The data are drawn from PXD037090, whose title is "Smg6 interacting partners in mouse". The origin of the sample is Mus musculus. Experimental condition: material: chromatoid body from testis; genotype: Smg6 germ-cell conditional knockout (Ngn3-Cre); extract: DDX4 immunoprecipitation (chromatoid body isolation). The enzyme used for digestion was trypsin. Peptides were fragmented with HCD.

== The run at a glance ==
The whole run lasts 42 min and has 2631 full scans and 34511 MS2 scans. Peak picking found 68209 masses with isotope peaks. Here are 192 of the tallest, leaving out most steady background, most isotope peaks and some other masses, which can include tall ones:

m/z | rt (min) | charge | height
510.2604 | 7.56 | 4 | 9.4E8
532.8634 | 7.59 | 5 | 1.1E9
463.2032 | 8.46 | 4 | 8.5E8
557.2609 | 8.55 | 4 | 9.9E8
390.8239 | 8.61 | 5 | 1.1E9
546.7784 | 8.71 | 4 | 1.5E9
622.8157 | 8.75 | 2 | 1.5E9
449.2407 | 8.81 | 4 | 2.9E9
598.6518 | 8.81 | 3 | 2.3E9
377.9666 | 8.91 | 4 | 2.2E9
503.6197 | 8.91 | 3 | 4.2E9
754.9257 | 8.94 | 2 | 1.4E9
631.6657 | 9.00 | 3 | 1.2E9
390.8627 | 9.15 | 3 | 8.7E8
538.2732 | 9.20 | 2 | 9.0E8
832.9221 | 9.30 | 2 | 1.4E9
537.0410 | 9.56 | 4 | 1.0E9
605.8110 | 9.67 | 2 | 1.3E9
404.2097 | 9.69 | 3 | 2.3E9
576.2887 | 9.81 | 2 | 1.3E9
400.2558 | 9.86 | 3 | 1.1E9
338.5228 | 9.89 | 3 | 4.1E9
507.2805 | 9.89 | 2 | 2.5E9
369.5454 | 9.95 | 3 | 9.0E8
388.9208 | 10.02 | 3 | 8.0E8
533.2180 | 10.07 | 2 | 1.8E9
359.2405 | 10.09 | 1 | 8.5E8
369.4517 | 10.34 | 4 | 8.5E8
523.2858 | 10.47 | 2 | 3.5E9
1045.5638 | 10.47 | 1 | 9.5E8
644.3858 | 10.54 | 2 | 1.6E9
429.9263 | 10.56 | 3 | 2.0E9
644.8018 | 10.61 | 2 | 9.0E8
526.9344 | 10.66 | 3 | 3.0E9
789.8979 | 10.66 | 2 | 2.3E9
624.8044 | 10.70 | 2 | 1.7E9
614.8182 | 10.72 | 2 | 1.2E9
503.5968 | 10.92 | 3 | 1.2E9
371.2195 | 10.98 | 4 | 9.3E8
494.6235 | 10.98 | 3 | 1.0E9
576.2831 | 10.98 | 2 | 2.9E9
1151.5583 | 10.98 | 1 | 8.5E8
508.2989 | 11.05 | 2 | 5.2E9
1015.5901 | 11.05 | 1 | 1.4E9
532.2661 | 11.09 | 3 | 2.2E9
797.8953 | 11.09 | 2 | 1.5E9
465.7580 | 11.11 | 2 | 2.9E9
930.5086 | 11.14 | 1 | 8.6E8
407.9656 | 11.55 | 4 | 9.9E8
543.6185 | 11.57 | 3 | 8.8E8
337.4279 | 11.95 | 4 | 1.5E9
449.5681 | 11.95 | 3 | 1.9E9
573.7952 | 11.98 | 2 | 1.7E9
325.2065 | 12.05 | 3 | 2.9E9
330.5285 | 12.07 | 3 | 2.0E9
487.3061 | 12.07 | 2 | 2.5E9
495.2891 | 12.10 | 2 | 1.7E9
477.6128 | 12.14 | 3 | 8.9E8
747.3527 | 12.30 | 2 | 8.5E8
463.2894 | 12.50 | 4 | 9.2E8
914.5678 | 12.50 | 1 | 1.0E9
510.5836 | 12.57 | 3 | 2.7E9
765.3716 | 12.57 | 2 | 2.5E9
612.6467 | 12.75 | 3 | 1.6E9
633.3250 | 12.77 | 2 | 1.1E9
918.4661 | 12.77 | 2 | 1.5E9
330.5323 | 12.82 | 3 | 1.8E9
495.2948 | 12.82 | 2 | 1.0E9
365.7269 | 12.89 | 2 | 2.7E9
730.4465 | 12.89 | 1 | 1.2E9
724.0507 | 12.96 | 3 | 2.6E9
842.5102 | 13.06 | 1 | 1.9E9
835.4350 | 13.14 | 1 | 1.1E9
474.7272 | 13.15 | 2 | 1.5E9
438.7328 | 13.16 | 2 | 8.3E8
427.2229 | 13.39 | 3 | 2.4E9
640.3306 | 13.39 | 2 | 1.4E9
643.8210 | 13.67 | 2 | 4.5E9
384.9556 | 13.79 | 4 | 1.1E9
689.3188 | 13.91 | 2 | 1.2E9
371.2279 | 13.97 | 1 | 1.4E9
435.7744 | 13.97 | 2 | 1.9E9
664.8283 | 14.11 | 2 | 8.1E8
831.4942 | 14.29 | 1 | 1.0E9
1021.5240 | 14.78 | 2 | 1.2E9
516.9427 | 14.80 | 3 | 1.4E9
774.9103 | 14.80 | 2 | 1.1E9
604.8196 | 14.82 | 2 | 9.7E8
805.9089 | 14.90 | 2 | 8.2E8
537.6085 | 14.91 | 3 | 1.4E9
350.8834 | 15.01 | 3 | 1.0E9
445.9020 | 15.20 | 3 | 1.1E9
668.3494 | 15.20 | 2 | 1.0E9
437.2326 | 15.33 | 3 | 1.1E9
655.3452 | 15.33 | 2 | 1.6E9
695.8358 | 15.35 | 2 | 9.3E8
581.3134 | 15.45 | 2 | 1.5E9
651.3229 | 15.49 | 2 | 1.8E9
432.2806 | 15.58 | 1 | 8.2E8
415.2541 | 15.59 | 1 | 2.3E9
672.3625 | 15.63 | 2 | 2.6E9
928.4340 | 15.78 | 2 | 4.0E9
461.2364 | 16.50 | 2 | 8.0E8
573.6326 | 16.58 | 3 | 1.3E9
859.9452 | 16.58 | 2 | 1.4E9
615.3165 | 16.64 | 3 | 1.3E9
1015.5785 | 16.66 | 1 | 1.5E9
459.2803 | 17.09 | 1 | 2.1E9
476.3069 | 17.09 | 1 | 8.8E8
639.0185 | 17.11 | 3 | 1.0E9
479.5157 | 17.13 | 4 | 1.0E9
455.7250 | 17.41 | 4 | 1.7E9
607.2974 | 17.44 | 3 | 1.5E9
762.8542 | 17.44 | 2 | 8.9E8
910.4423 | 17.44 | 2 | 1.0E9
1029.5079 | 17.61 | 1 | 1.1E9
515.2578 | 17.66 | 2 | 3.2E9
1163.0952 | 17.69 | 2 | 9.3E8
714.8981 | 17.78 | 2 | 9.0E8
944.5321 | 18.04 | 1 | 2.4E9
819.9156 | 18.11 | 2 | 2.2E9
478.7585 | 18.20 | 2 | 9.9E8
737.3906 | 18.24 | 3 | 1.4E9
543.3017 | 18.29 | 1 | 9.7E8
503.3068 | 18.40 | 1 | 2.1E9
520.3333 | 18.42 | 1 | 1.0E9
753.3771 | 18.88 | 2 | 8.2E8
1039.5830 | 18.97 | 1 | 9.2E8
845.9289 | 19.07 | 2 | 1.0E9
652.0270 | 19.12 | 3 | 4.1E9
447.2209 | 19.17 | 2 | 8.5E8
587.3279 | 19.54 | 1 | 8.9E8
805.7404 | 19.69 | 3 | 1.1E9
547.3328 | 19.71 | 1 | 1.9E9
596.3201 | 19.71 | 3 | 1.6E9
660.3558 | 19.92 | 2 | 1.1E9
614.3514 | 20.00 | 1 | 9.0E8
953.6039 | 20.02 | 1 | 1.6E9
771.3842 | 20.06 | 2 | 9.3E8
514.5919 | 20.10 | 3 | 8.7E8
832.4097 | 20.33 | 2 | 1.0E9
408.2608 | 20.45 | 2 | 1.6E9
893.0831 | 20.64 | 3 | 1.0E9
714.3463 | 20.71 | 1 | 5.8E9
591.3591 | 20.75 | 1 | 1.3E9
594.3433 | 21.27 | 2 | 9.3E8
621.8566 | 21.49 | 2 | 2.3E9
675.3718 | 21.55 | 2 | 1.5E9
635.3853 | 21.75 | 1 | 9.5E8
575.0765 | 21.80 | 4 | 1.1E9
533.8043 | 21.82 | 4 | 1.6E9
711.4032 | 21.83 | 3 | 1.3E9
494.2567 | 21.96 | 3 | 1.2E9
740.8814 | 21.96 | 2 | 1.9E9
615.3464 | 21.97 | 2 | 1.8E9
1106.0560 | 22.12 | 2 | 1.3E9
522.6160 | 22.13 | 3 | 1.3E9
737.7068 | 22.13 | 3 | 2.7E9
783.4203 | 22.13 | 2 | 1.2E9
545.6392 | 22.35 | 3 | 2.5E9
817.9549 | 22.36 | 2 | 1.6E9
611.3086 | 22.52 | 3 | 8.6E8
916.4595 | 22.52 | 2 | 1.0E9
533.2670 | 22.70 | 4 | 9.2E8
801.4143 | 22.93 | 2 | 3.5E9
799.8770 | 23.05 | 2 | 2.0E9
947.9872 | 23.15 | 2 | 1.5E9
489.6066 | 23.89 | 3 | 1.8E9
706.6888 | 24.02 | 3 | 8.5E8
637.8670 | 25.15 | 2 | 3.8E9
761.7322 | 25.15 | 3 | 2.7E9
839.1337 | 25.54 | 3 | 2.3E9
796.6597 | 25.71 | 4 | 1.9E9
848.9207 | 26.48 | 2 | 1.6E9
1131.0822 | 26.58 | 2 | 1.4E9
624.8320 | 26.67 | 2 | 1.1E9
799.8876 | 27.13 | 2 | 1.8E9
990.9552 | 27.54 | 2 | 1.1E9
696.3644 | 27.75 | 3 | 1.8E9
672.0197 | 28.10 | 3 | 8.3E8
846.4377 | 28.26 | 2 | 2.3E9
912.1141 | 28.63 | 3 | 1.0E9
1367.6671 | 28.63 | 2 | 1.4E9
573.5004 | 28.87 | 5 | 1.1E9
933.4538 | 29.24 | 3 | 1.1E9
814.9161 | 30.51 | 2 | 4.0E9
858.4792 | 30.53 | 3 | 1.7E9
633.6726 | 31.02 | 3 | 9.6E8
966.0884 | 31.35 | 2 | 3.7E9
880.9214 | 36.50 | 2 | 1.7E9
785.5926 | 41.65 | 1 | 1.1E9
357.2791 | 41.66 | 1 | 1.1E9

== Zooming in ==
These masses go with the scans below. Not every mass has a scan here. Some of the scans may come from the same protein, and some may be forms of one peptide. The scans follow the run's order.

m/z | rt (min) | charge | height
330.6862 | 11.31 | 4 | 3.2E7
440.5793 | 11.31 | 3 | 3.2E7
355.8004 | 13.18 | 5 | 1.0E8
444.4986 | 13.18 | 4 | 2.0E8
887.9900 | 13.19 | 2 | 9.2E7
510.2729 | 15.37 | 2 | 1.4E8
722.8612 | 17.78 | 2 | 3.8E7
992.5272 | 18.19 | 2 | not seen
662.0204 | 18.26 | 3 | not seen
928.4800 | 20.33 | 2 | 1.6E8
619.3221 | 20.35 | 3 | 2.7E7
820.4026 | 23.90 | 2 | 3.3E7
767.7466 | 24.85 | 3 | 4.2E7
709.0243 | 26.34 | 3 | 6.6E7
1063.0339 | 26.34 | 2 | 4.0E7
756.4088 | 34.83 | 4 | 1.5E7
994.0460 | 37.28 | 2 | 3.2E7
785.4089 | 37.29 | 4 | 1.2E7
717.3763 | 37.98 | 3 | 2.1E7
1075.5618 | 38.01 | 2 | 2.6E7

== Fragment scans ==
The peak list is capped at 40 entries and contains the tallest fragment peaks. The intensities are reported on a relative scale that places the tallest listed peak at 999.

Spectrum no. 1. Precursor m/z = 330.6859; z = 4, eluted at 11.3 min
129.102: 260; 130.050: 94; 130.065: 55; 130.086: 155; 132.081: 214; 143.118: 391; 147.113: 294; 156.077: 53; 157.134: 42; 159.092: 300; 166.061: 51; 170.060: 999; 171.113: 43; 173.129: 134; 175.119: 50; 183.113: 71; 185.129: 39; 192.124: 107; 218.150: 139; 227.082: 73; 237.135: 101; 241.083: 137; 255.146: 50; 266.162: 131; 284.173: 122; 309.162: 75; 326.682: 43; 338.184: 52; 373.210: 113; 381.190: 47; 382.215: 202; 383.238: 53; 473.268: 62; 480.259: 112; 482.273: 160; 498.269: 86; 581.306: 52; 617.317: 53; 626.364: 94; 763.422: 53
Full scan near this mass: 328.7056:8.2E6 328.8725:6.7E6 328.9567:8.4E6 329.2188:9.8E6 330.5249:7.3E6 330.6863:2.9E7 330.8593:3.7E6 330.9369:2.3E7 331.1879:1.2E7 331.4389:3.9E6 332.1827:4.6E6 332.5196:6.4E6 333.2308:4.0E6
Peptide call: WGLSLHKDVHK
Match confidence: near certain
From: Piwi-like protein 2 (Piwil2, Q8CDG1)
Assignments:
159.09 → immonium W
147.11 → y(1)
129.10 → y(1)-H2O
382.22 → y(6)++
482.27 → y(8)++
130.09 → y(1)-NH3
266.16 → y(2)-H2O
284.17 → y(2)
373.21 → y(6)-H2O++
480.26 → y(4)-H2O
192.12 → y(3)++
626.36 → y(5)
498.27 → y(4)
473.27 → y(8)-H2O++
383.24 → y(3)
763.42 → y(6)
338.18 → internal SLH
255.15 → y(6)+++
381.19 → internal HKD

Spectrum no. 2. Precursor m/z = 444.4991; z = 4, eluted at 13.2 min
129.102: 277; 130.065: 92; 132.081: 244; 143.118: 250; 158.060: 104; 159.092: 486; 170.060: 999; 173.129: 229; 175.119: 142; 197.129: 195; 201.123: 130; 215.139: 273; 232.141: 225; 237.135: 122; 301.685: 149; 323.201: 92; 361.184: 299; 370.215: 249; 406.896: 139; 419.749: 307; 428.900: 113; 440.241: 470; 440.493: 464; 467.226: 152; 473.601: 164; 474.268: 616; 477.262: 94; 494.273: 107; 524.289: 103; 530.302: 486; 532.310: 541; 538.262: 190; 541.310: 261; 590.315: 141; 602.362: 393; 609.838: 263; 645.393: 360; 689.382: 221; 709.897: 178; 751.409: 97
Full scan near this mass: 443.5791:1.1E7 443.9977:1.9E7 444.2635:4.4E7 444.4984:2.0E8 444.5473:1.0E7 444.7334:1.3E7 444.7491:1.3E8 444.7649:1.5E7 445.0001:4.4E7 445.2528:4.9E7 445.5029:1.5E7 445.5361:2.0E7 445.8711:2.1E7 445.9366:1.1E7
Relative to scan 1, the neutral mass is about 455.25 Da heavier. Moved by the same mass, divided by the ion's charge: scan 1's y(1) to 602.36 (y(5) here), y(3)++ to 419.75 (y(7)++ here), y(6)++ to 609.84 (y(10)++ here), y(6)+++ to 406.90 (y(10)+++ here), y(8)++ to 709.90 (y(12)++ here).
Peptide call: WGLSLHKDVHKIEGR
Match confidence: near certain
From: Piwi-like protein 2 (Piwil2, Q8CDG1)
Assignments:
474.27 → y(4)
532.31 → y(9)-H2O++
530.30 → y(14)+++
159.09 → immonium W
440.24 → prec-NH3++++
440.49 → prec-NH3++++ iso1
602.36 → y(5)
419.75 → y(7)++
361.18 → y(3)
609.84 → y(10)++
541.31 → y(9)++
370.22 → y(6)++
173.13 → internal LS-CO
232.14 → y(2)
709.90 → y(12)++
473.60 → y(12)+++
301.69 → y(5)++
175.12 → y(1)
406.90 → y(10)+++
201.12 → internal LS
237.14 → internal VH
494.27 → internal LHKD
477.26 → y(8)++

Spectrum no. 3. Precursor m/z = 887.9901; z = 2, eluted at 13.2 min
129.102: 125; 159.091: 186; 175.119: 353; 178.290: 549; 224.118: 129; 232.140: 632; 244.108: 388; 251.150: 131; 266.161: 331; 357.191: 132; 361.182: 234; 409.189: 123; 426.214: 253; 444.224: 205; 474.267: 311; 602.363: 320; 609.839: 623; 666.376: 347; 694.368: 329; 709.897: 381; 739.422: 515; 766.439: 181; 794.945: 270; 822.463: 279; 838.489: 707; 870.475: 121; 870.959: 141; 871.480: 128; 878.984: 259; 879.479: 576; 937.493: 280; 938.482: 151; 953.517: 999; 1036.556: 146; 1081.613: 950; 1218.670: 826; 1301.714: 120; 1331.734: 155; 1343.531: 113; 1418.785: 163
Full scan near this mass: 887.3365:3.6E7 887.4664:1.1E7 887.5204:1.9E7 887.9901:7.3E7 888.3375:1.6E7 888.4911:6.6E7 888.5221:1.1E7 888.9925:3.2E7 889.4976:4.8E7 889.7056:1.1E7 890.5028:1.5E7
The same neutral mass as scan 2, in a different charge state and at about the same time. The peaks in common include that scan's y(1), y(2), y(3), y(4), y(5), y(10)++ and y(12)++.
Peptide call: WGLSLHKDVHKIEGR
Match confidence: near certain
From: Piwi-like protein 2 (Piwil2, Q8CDG1)
Assignments:
953.52 → y(8)
1081.61 → y(9)
1218.67 → y(10)
838.49 → y(7)
232.14 → y(2)
609.84 → y(10)++
879.48 → prec-NH3++
739.42 → y(6)
244.11 → b(2)
709.90 → y(12)++
175.12 → y(1)
666.38 → y(11)++
266.16 → internal HK
694.37 → b(6)
602.36 → y(5)
474.27 → y(4)
937.49 → b(8)
822.46 → b(7)
794.95 → y(14)++
878.98 → prec-H2O++
426.21 → b(4)-H2O
361.18 → y(3)
444.22 → b(4)
159.09 → immonium W
766.44 → y(13)++
1418.79 → y(12)
1036.56 → b(9)
357.19 → b(3)
251.15 → internal LH
1301.71 → b(11)

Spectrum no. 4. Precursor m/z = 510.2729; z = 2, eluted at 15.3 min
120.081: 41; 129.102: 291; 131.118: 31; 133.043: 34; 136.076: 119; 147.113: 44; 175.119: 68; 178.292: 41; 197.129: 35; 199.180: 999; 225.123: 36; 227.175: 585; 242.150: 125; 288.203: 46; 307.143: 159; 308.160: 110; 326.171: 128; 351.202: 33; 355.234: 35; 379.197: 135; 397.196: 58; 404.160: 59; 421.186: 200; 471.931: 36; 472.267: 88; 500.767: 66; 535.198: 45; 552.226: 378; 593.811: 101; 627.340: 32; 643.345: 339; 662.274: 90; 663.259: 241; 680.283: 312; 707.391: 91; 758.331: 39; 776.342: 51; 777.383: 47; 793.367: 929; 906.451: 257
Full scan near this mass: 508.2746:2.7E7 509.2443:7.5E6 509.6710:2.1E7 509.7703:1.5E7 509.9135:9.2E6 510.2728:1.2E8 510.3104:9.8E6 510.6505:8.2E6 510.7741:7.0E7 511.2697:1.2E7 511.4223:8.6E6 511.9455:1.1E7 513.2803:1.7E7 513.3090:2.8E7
Peptide call: ILLQMNC(cam)K
Match confidence: near certain
From: Piwi-like protein 2 (Piwil2, Q8CDG1)
Assignments:
199.18 → a(2)
793.37 → y(6)
227.18 → b(2)
552.23 → y(4)
680.28 → y(5)
129.10 → y(1)-H2O
906.45 → y(7)
663.26 → y(5)-NH3
421.19 → y(3)
307.14 → y(2)
242.15 → internal LQ
404.16 → y(3)-NH3
776.34 → y(6)-NH3
535.20 → y(4)-NH3
147.11 → y(1)
355.23 → internal LLQ
133.04 → immonium C(cam)

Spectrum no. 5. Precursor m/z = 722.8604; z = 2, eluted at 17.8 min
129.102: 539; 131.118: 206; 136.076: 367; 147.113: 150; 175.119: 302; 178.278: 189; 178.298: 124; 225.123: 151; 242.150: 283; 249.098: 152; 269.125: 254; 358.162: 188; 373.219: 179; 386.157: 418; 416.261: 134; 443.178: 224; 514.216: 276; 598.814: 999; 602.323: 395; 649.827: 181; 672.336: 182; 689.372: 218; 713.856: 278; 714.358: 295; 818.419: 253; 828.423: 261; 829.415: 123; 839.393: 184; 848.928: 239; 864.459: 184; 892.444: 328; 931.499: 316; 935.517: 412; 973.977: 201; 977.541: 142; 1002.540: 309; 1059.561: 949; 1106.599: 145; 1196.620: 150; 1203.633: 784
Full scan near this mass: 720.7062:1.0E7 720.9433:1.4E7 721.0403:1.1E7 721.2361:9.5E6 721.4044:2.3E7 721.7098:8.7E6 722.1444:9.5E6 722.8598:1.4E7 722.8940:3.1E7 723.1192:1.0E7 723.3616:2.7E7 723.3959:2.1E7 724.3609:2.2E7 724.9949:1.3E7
Peptide call: (pyro)-QHHGALEC(cam)LLQR
Match confidence: near certain
From: Piwi-like protein 2 (Piwil2, Q8CDG1)
Assignments:
598.81 → y(10)++
1059.56 → y(9)
386.16 → b(3)
931.50 → y(7)
1002.54 → y(8)
175.12 → y(1)
714.36 → prec-H2O++ iso1
242.15 → internal LQ
713.86 → prec-H2O++
514.22 → b(5)
818.42 → y(6)
443.18 → b(4)
689.37 → y(5)
358.16 → a(3)
249.10 → b(2)
1196.62 → y(10)
416.26 → y(3)

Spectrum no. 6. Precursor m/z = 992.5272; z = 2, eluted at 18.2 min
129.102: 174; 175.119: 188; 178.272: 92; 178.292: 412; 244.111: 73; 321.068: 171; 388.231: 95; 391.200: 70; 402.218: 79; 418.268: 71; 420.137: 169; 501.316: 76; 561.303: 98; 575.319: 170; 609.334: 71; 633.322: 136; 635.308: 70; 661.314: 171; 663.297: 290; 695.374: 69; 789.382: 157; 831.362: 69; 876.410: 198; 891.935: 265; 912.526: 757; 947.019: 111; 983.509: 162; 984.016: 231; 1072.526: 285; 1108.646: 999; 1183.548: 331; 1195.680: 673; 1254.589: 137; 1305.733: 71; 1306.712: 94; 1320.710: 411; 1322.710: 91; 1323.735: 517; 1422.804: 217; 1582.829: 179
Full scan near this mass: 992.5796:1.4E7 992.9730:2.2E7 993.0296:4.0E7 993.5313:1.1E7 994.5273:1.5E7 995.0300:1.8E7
Peptide call: KLC(cam)C(cam)VQSPVPSQVINVR
Match confidence: near certain
From: Piwi-like protein 2 (Piwil2, Q8CDG1)
Assignments:
1108.65 → y(10)
912.53 → y(8)
1195.68 → y(11)
1323.74 → y(12)
1072.53 → b(9)
984.02 → prec-NH3++
1422.80 → y(13)
876.41 → b(7)
175.12 → y(1)
1582.83 → y(14)
661.31 → b(5)
321.07 → internal C(cam)C(cam)
420.14 → internal C(cam)C(cam)V
789.38 → b(6)
633.32 → a(5)
388.23 → y(3)
1306.71 → y(12)-NH3
402.22 → b(3)
501.32 → y(4)
1305.73 → y(12)-H2O

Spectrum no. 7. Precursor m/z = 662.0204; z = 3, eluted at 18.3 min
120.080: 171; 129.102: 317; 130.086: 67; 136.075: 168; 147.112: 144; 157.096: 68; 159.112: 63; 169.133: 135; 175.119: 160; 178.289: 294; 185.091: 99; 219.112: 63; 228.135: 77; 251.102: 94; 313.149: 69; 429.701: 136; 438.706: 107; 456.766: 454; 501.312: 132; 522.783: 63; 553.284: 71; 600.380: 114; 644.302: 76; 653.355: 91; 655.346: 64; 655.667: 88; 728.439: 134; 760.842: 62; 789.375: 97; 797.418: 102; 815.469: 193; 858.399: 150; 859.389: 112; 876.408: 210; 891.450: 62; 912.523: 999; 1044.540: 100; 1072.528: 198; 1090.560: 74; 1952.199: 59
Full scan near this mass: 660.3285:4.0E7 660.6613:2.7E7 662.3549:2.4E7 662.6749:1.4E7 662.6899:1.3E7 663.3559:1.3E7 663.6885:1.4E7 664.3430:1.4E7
The same neutral mass as scan 6, at another charge and at about the same time. Recurring here: that scan's b(6), b(7), b(9), y(1), y(4) and y(8).
Peptide call: KLC(cam)C(cam)VQSPVPSQVINVR
Match confidence: near certain
From: Piwi-like protein 2 (Piwil2, Q8CDG1)
Assignments:
912.52 → y(8)
456.77 → y(8)++
876.41 → b(7)
1072.53 → b(9)
815.47 → y(7)
175.12 → y(1)
858.40 → b(7)-H2O
429.70 → b(7)-H2O++
728.44 → y(6)
501.31 → y(4)
600.38 → y(5)
438.71 → b(7)++
185.09 → internal SP
789.38 → b(6)
228.14 → internal VQ
313.15 → internal QSP
157.10 → internal SP-CO

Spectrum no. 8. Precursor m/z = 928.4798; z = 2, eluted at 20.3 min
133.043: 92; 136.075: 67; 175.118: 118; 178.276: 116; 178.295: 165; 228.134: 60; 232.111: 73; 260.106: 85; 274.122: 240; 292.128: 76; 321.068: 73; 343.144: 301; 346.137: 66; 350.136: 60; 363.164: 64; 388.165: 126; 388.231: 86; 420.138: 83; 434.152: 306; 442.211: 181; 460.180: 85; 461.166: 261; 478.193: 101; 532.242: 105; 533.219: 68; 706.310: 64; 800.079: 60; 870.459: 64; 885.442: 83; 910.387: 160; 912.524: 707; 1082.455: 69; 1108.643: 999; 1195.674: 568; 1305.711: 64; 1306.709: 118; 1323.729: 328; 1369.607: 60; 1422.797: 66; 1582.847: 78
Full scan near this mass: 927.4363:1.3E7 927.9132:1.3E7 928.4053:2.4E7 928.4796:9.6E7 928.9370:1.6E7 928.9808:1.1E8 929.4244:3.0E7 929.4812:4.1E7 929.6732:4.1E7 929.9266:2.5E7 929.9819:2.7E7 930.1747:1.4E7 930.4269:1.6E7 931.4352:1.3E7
Relative to scan 6, the neutral mass is about 128.09 Da lighter. Recurring here: that scan's y(1), y(3), y(8), y(10), y(11), y(12), y(13) and y(14). Moved by the same mass: scan 6's b(3) to 274.12 (b(2) here), b(5) to 533.22 (b(4) here).
Peptide call: LC(cam)C(cam)VQSPVPSQVINVR
Match confidence: near certain
From: Piwi-like protein 2 (Piwil2, Q8CDG1)
Assignments:
1108.64 → y(10)
912.52 → y(8)
1195.67 → y(11)
1323.73 → y(12)
434.15 → b(3)
274.12 → b(2)
388.17 → internal C(cam)VQ
1306.71 → y(12)-NH3
175.12 → y(1)
133.04 → immonium C(cam)
388.23 → y(3)
260.11 → internal C(cam)V
420.14 → internal C(cam)C(cam)V
1582.85 → y(14)
232.11 → internal C(cam)V-CO
321.07 → internal C(cam)C(cam)
533.22 → b(4)
1422.80 → y(13)
1305.71 → y(12)-H2O
228.13 → internal VQ

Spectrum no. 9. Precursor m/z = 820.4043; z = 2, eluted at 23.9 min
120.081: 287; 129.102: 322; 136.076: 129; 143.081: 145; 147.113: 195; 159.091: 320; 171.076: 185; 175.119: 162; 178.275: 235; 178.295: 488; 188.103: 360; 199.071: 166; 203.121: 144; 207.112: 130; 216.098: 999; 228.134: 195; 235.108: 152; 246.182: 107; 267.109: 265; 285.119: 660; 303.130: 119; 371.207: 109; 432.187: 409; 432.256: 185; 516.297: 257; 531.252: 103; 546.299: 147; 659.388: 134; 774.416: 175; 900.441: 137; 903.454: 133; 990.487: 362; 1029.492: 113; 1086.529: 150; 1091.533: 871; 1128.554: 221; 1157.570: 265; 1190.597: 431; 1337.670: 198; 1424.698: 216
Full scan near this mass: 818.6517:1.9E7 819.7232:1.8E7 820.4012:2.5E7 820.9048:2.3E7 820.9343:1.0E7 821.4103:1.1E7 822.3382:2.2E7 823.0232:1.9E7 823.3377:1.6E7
Peptide call: NTSFVTSEDLNWVK
Match confidence: near certain
From: Piwi-like protein 2 (Piwil2, Q8CDG1)
Assignments:
216.10 → b(2)
1091.53 → y(9)
285.12 → b(3)-H2O
1190.60 → y(10)
432.19 → b(4)-H2O
990.49 → y(8)
188.10 → a(2)
129.10 → y(1)-H2O
159.09 → immonium W
120.08 → immonium F
1424.70 → y(12)
1337.67 → y(11)
147.11 → y(1)
228.13 → internal LN
432.26 → y(3)
774.42 → y(6)
199.07 → b(2)-NH3
235.11 → internal SF
546.30 → y(4)
659.39 → y(5)
903.45 → y(7)
207.11 → internal SF-CO
303.13 → b(3)
246.18 → y(2)
531.25 → b(5)-H2O

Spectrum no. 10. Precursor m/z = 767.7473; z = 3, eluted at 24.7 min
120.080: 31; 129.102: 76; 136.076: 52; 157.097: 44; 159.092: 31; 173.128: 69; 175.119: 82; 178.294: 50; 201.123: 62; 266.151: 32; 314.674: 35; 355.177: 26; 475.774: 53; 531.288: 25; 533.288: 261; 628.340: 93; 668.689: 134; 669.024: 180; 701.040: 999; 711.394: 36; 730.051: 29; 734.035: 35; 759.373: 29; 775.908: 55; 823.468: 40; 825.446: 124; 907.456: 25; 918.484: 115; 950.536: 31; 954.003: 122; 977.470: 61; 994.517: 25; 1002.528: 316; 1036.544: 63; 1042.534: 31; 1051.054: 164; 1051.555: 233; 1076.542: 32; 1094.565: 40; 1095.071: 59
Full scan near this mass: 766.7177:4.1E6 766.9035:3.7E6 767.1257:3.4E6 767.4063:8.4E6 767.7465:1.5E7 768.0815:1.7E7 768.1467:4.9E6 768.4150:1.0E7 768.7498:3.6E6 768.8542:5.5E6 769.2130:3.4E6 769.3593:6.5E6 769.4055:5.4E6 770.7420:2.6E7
Peptide call: ISPPAWVELKDDRIETYIR
Match confidence: near certain
From: Piwi-like protein 2 (Piwil2, Q8CDG1)
Assignments:
701.04 → y(17)+++
1002.53 → y(16)++
533.29 → y(8)++
1051.56 → y(17)++ iso1
669.02 → y(16)+++ iso1
1051.05 → y(17)++
668.69 → y(16)+++
825.45 → y(13)++
954.00 → y(15)++
918.48 → y(14)++
175.12 → y(1)
173.13 → a(2)
201.12 → b(2)
1095.07 → y(18)++ iso1
775.91 → y(12)++
475.77 → y(7)++
136.08 → immonium Y
1094.57 → y(18)++
711.39 → y(11)++
266.15 → internal PPA
1042.53 → y(17)-NH3++
159.09 → immonium W
950.54 → y(7)
730.05 → y(18)+++
355.18 → internal PAW

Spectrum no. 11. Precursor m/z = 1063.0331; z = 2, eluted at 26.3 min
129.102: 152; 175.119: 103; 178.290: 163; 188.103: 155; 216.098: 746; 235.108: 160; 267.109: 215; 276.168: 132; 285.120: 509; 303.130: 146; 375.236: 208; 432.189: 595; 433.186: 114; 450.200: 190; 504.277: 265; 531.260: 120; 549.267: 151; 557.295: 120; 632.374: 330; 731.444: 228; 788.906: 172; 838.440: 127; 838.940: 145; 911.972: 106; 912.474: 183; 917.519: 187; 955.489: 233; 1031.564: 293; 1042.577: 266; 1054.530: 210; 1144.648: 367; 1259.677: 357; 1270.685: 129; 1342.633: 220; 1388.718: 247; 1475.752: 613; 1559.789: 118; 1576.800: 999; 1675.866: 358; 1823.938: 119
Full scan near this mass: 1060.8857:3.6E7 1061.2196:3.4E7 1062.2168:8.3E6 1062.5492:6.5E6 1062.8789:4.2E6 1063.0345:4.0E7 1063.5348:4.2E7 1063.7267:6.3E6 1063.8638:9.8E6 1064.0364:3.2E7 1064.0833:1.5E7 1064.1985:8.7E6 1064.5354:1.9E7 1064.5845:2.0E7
Relative to scan 9, the neutral mass is about 485.26 Da heavier. Shared peaks include scan 9's b(2) and b(3). Shifted by that mass: that scan's y(1) to 632.37 (y(5) here), y(2) to 731.44 (y(6) here), y(3) to 917.52 (y(7) here), y(4) to 1031.56 (y(8) here), y(5) to 1144.65 (y(9) here).
Peptide call: NTSFVTSEDLNWVKEVTR
Match confidence: near certain
From: Piwi-like protein 2 (Piwil2, Q8CDG1)
Assignments:
1576.80 → y(13)
216.10 → b(2)
1475.75 → y(12)
432.19 → b(4)-H2O
285.12 → b(3)-H2O
1144.65 → y(9)
1675.87 → y(14)
1259.68 → y(10)
632.37 → y(5)
1031.56 → y(8)
504.28 → y(4)
1388.72 → y(11)
955.49 → y(16)++
731.44 → y(6)
1054.53 → prec-NH3++
375.24 → y(3)
450.20 → b(4)
917.52 → y(7)
912.47 → y(15)++ iso1
788.91 → y(13)++
235.11 → internal SF
188.10 → a(2)
549.27 → b(5)
303.13 → b(3)
838.94 → y(14)++ iso1
276.17 → y(2)
838.44 → y(14)++
531.26 → b(5)-H2O
911.97 → y(15)++
175.12 → y(1)

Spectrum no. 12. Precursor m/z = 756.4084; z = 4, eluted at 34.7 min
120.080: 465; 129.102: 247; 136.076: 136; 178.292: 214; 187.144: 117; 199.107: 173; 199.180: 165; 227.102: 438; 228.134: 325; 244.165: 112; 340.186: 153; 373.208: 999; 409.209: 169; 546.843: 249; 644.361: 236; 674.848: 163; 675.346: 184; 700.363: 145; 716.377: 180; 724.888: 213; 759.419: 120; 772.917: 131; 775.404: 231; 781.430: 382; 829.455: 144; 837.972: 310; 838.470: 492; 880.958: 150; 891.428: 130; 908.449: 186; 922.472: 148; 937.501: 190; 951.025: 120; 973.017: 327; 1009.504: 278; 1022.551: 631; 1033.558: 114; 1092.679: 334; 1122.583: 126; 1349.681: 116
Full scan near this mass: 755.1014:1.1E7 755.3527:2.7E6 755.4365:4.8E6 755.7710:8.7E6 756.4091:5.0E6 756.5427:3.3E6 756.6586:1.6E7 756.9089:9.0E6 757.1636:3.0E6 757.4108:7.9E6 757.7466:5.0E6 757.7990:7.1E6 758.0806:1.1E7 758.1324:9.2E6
Peptide call: QNNHGMLLKGEILLLPELSFMTGIPEK
Match confidence: very likely
From: Piwi-like protein 2 (Piwil2, Q8CDG1)
Assignments:
373.21 → y(3)
838.47 → b(15)++ iso1
120.08 → immonium F
227.10 → internal PE
781.43 → b(14)++
837.97 → b(15)++
1009.50 → y(9)
129.10 → y(1)-H2O
644.36 → y(6)
775.40 → y(7)
724.89 → b(13)++
908.45 → b(8)
675.35 → y(12)++ iso1
716.38 → b(13)-NH3++
199.11 → internal PE-CO
674.85 → y(12)++
340.19 → internal LPE
922.47 → y(8)
829.46 → b(15)-NH3++
772.92 → b(14)-NH3++
1122.58 → y(10)
951.03 → b(17)++

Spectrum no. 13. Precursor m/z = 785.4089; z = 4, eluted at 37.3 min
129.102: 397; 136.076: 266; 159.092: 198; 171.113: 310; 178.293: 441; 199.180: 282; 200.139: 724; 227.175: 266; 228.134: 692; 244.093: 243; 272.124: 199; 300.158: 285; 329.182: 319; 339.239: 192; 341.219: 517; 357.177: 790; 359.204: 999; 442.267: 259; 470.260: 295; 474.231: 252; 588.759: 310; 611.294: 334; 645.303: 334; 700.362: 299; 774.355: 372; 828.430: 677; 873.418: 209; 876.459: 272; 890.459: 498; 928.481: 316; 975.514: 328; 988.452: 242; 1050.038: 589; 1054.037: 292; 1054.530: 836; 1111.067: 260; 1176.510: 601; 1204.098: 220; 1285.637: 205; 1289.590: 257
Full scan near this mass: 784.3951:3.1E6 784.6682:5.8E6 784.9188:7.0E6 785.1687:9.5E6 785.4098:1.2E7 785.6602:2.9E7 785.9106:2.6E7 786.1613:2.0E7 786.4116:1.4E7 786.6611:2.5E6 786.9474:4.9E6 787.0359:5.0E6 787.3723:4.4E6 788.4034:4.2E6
Peptide call: LGGELWGVDIPLKQLMVIGMDVYHDPSR
Match confidence: near certain
From: Piwi-like protein 2 (Piwil2, Q8CDG1)
Assignments:
359.20 → y(3)
357.18 → b(4)
200.14 → a(3)
228.13 → b(3)
828.43 → y(22)+++
1176.51 → y(10)
1050.04 → y(18)++
890.46 → y(23)+++
774.36 → y(6)
611.29 → y(5)
645.30 → y(11)++
329.18 → a(4)
171.11 → b(2)
588.76 → y(10)++
700.36 → y(18)+++
470.26 → b(5)
300.16 → internal GEL
136.08 → immonium Y
442.27 → a(5)
1289.59 → y(11)
474.23 → y(4)
244.09 → internal GGE
988.45 → y(8)
873.42 → y(7)
272.12 → internal GVD
159.09 → immonium W
339.24 → internal PLK

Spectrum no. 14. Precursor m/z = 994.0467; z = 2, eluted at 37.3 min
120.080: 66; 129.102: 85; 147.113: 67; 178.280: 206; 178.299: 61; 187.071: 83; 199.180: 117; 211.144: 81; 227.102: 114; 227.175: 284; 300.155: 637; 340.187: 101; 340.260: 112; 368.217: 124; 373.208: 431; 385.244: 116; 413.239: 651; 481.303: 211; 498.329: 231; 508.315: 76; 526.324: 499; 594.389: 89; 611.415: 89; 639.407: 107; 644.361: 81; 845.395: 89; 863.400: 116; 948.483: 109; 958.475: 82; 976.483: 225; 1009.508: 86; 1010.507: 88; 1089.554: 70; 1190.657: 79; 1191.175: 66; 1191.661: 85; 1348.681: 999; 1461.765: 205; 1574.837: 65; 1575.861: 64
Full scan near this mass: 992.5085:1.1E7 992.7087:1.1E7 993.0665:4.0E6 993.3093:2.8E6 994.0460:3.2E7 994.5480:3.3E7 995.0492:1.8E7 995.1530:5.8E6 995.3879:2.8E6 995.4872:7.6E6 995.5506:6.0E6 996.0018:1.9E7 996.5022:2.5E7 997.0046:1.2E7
Against scan 12, the neutral mass is about 1035.53 Da lighter. The peaks in common include that scan's y(3), y(6) and y(9).
Peptide call: GEILLLPELSFMTGIPEK
Match confidence: near certain
From: Piwi-like protein 2 (Piwil2, Q8CDG1)
Assignments:
1348.68 → y(12)
413.24 → b(4)
300.16 → b(3)
526.32 → b(5)
373.21 → y(3)
227.18 → internal IL
498.33 → a(5)
1461.77 → y(13)
199.18 → internal IL-CO
385.24 → a(4)
227.10 → internal PE
340.26 → internal ILL
639.41 → b(6)
340.19 → internal LPE
611.42 → a(6)
1010.51 → y(9) iso1
1009.51 → y(9)
129.10 → y(1)-H2O
187.07 → b(2)
644.36 → y(6)
211.14 → internal LP
508.32 → b(5)-H2O
147.11 → y(1)
120.08 → immonium F
1574.84 → y(14)

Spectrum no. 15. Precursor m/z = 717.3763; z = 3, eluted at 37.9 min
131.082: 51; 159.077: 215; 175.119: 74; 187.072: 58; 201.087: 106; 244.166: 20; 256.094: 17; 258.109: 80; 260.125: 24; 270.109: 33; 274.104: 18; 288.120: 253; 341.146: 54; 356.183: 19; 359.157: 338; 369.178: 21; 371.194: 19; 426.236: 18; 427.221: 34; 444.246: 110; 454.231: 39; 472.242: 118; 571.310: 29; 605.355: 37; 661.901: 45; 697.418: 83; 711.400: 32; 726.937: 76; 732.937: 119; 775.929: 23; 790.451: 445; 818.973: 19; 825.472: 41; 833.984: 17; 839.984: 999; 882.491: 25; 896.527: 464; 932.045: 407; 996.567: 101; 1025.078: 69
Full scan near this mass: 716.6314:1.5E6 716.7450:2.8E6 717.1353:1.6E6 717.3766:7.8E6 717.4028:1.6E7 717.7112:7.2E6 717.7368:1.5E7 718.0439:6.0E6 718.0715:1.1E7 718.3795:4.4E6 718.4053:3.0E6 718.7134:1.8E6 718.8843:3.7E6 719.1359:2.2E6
Peptide call: DASILTIPMHFWALFYPK
Match confidence: toss-up
From: Piwi-like protein 2 (Piwil2, Q8CDG1), if the peptide is right
Assignments:
159.08 → a(2)
187.07 → b(2)
454.23 → y(7)-NH3++
369.18 → b(4)-H2O
244.17 → y(2)
274.10 → b(3)
256.09 → b(3)-H2O

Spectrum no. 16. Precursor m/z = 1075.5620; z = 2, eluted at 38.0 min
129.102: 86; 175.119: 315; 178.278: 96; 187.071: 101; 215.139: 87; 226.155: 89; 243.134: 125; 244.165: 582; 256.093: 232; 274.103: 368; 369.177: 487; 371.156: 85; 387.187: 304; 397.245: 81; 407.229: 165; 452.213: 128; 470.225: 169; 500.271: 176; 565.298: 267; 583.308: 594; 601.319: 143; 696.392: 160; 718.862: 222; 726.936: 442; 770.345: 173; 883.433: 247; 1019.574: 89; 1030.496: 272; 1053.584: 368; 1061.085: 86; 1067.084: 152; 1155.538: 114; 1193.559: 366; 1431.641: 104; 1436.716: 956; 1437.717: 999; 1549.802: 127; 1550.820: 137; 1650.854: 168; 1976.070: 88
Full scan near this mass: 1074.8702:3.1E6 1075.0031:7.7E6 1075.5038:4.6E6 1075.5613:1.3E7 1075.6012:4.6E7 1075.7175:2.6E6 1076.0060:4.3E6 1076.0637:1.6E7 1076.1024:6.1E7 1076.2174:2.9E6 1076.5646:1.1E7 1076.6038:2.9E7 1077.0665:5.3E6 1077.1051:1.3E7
Peptide call: DASILTIPMHFWALFYPK
Match confidence: very likely
From: Piwi-like protein 2 (Piwil2, Q8CDG1)
Assignments:
1437.72 → y(11) iso1
1436.72 → y(11)
583.31 → b(6)-H2O
244.17 → y(2)
369.18 → b(4)-H2O
274.10 → b(3)
387.19 → b(4)
256.09 → b(3)-H2O
718.86 → y(11)++
500.27 → b(5)
770.35 → internal PMHFWA
1650.85 → y(13)
407.23 → y(3)
696.39 → b(7)-H2O
601.32 → b(6)
1549.80 → y(12)
187.07 → b(2)
226.16 → y(2)-H2O
215.14 → internal LT
129.10 → y(1)-H2O

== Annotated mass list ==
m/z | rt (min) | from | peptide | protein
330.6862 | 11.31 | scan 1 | WGLSLHKDVHK | Piwil2
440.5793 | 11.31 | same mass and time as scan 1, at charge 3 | WGLSLHKDVHK | Piwil2
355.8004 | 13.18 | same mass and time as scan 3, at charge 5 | WGLSLHKDVHKIEGR | Piwil2
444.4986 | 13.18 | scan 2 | WGLSLHKDVHKIEGR | Piwil2
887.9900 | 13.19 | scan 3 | WGLSLHKDVHKIEGR | Piwil2
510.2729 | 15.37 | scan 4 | ILLQMNC(cam)K | Piwil2
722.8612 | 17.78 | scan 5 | (pyro)-QHHGALEC(cam)LLQR | Piwil2
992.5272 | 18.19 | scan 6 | KLC(cam)C(cam)VQSPVPSQVINVR | Piwil2
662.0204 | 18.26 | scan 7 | KLC(cam)C(cam)VQSPVPSQVINVR | Piwil2
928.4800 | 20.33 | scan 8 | LC(cam)C(cam)VQSPVPSQVINVR | Piwil2
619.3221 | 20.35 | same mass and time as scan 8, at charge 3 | LC(cam)C(cam)VQSPVPSQVINVR | Piwil2
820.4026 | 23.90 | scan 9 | NTSFVTSEDLNWVK | Piwil2
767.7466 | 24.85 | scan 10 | ISPPAWVELKDDRIETYIR | Piwil2
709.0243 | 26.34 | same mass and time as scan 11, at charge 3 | NTSFVTSEDLNWVKEVTR | Piwil2
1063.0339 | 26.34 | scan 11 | NTSFVTSEDLNWVKEVTR | Piwil2
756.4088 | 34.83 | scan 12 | QNNHGMLLKGEILLLPELSFMTGIPEK | Piwil2
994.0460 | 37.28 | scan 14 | GEILLLPELSFMTGIPEK | Piwil2
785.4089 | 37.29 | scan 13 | LGGELWGVDIPLKQLMVIGMDVYHDPSR | Piwil2
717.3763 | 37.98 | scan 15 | DASILTIPMHFWALFYPK (uncertain) | Piwil2, if the peptide is right
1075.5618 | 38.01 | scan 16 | DASILTIPMHFWALFYPK | Piwil2

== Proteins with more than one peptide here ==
- Scans 1, 2, 3, 4, 5, 6, 7, 8, 9, 10, 11, 12, 13, 14 and 16: 13 peptides of Piwi-like protein 2 (Piwil2, Q8CDG1). These scans cover residues 478-504, 525-536, 550-564, 575-610, 634-652, 684-700 and 715-750 of its 971 residues. Scan 15 may belong here too.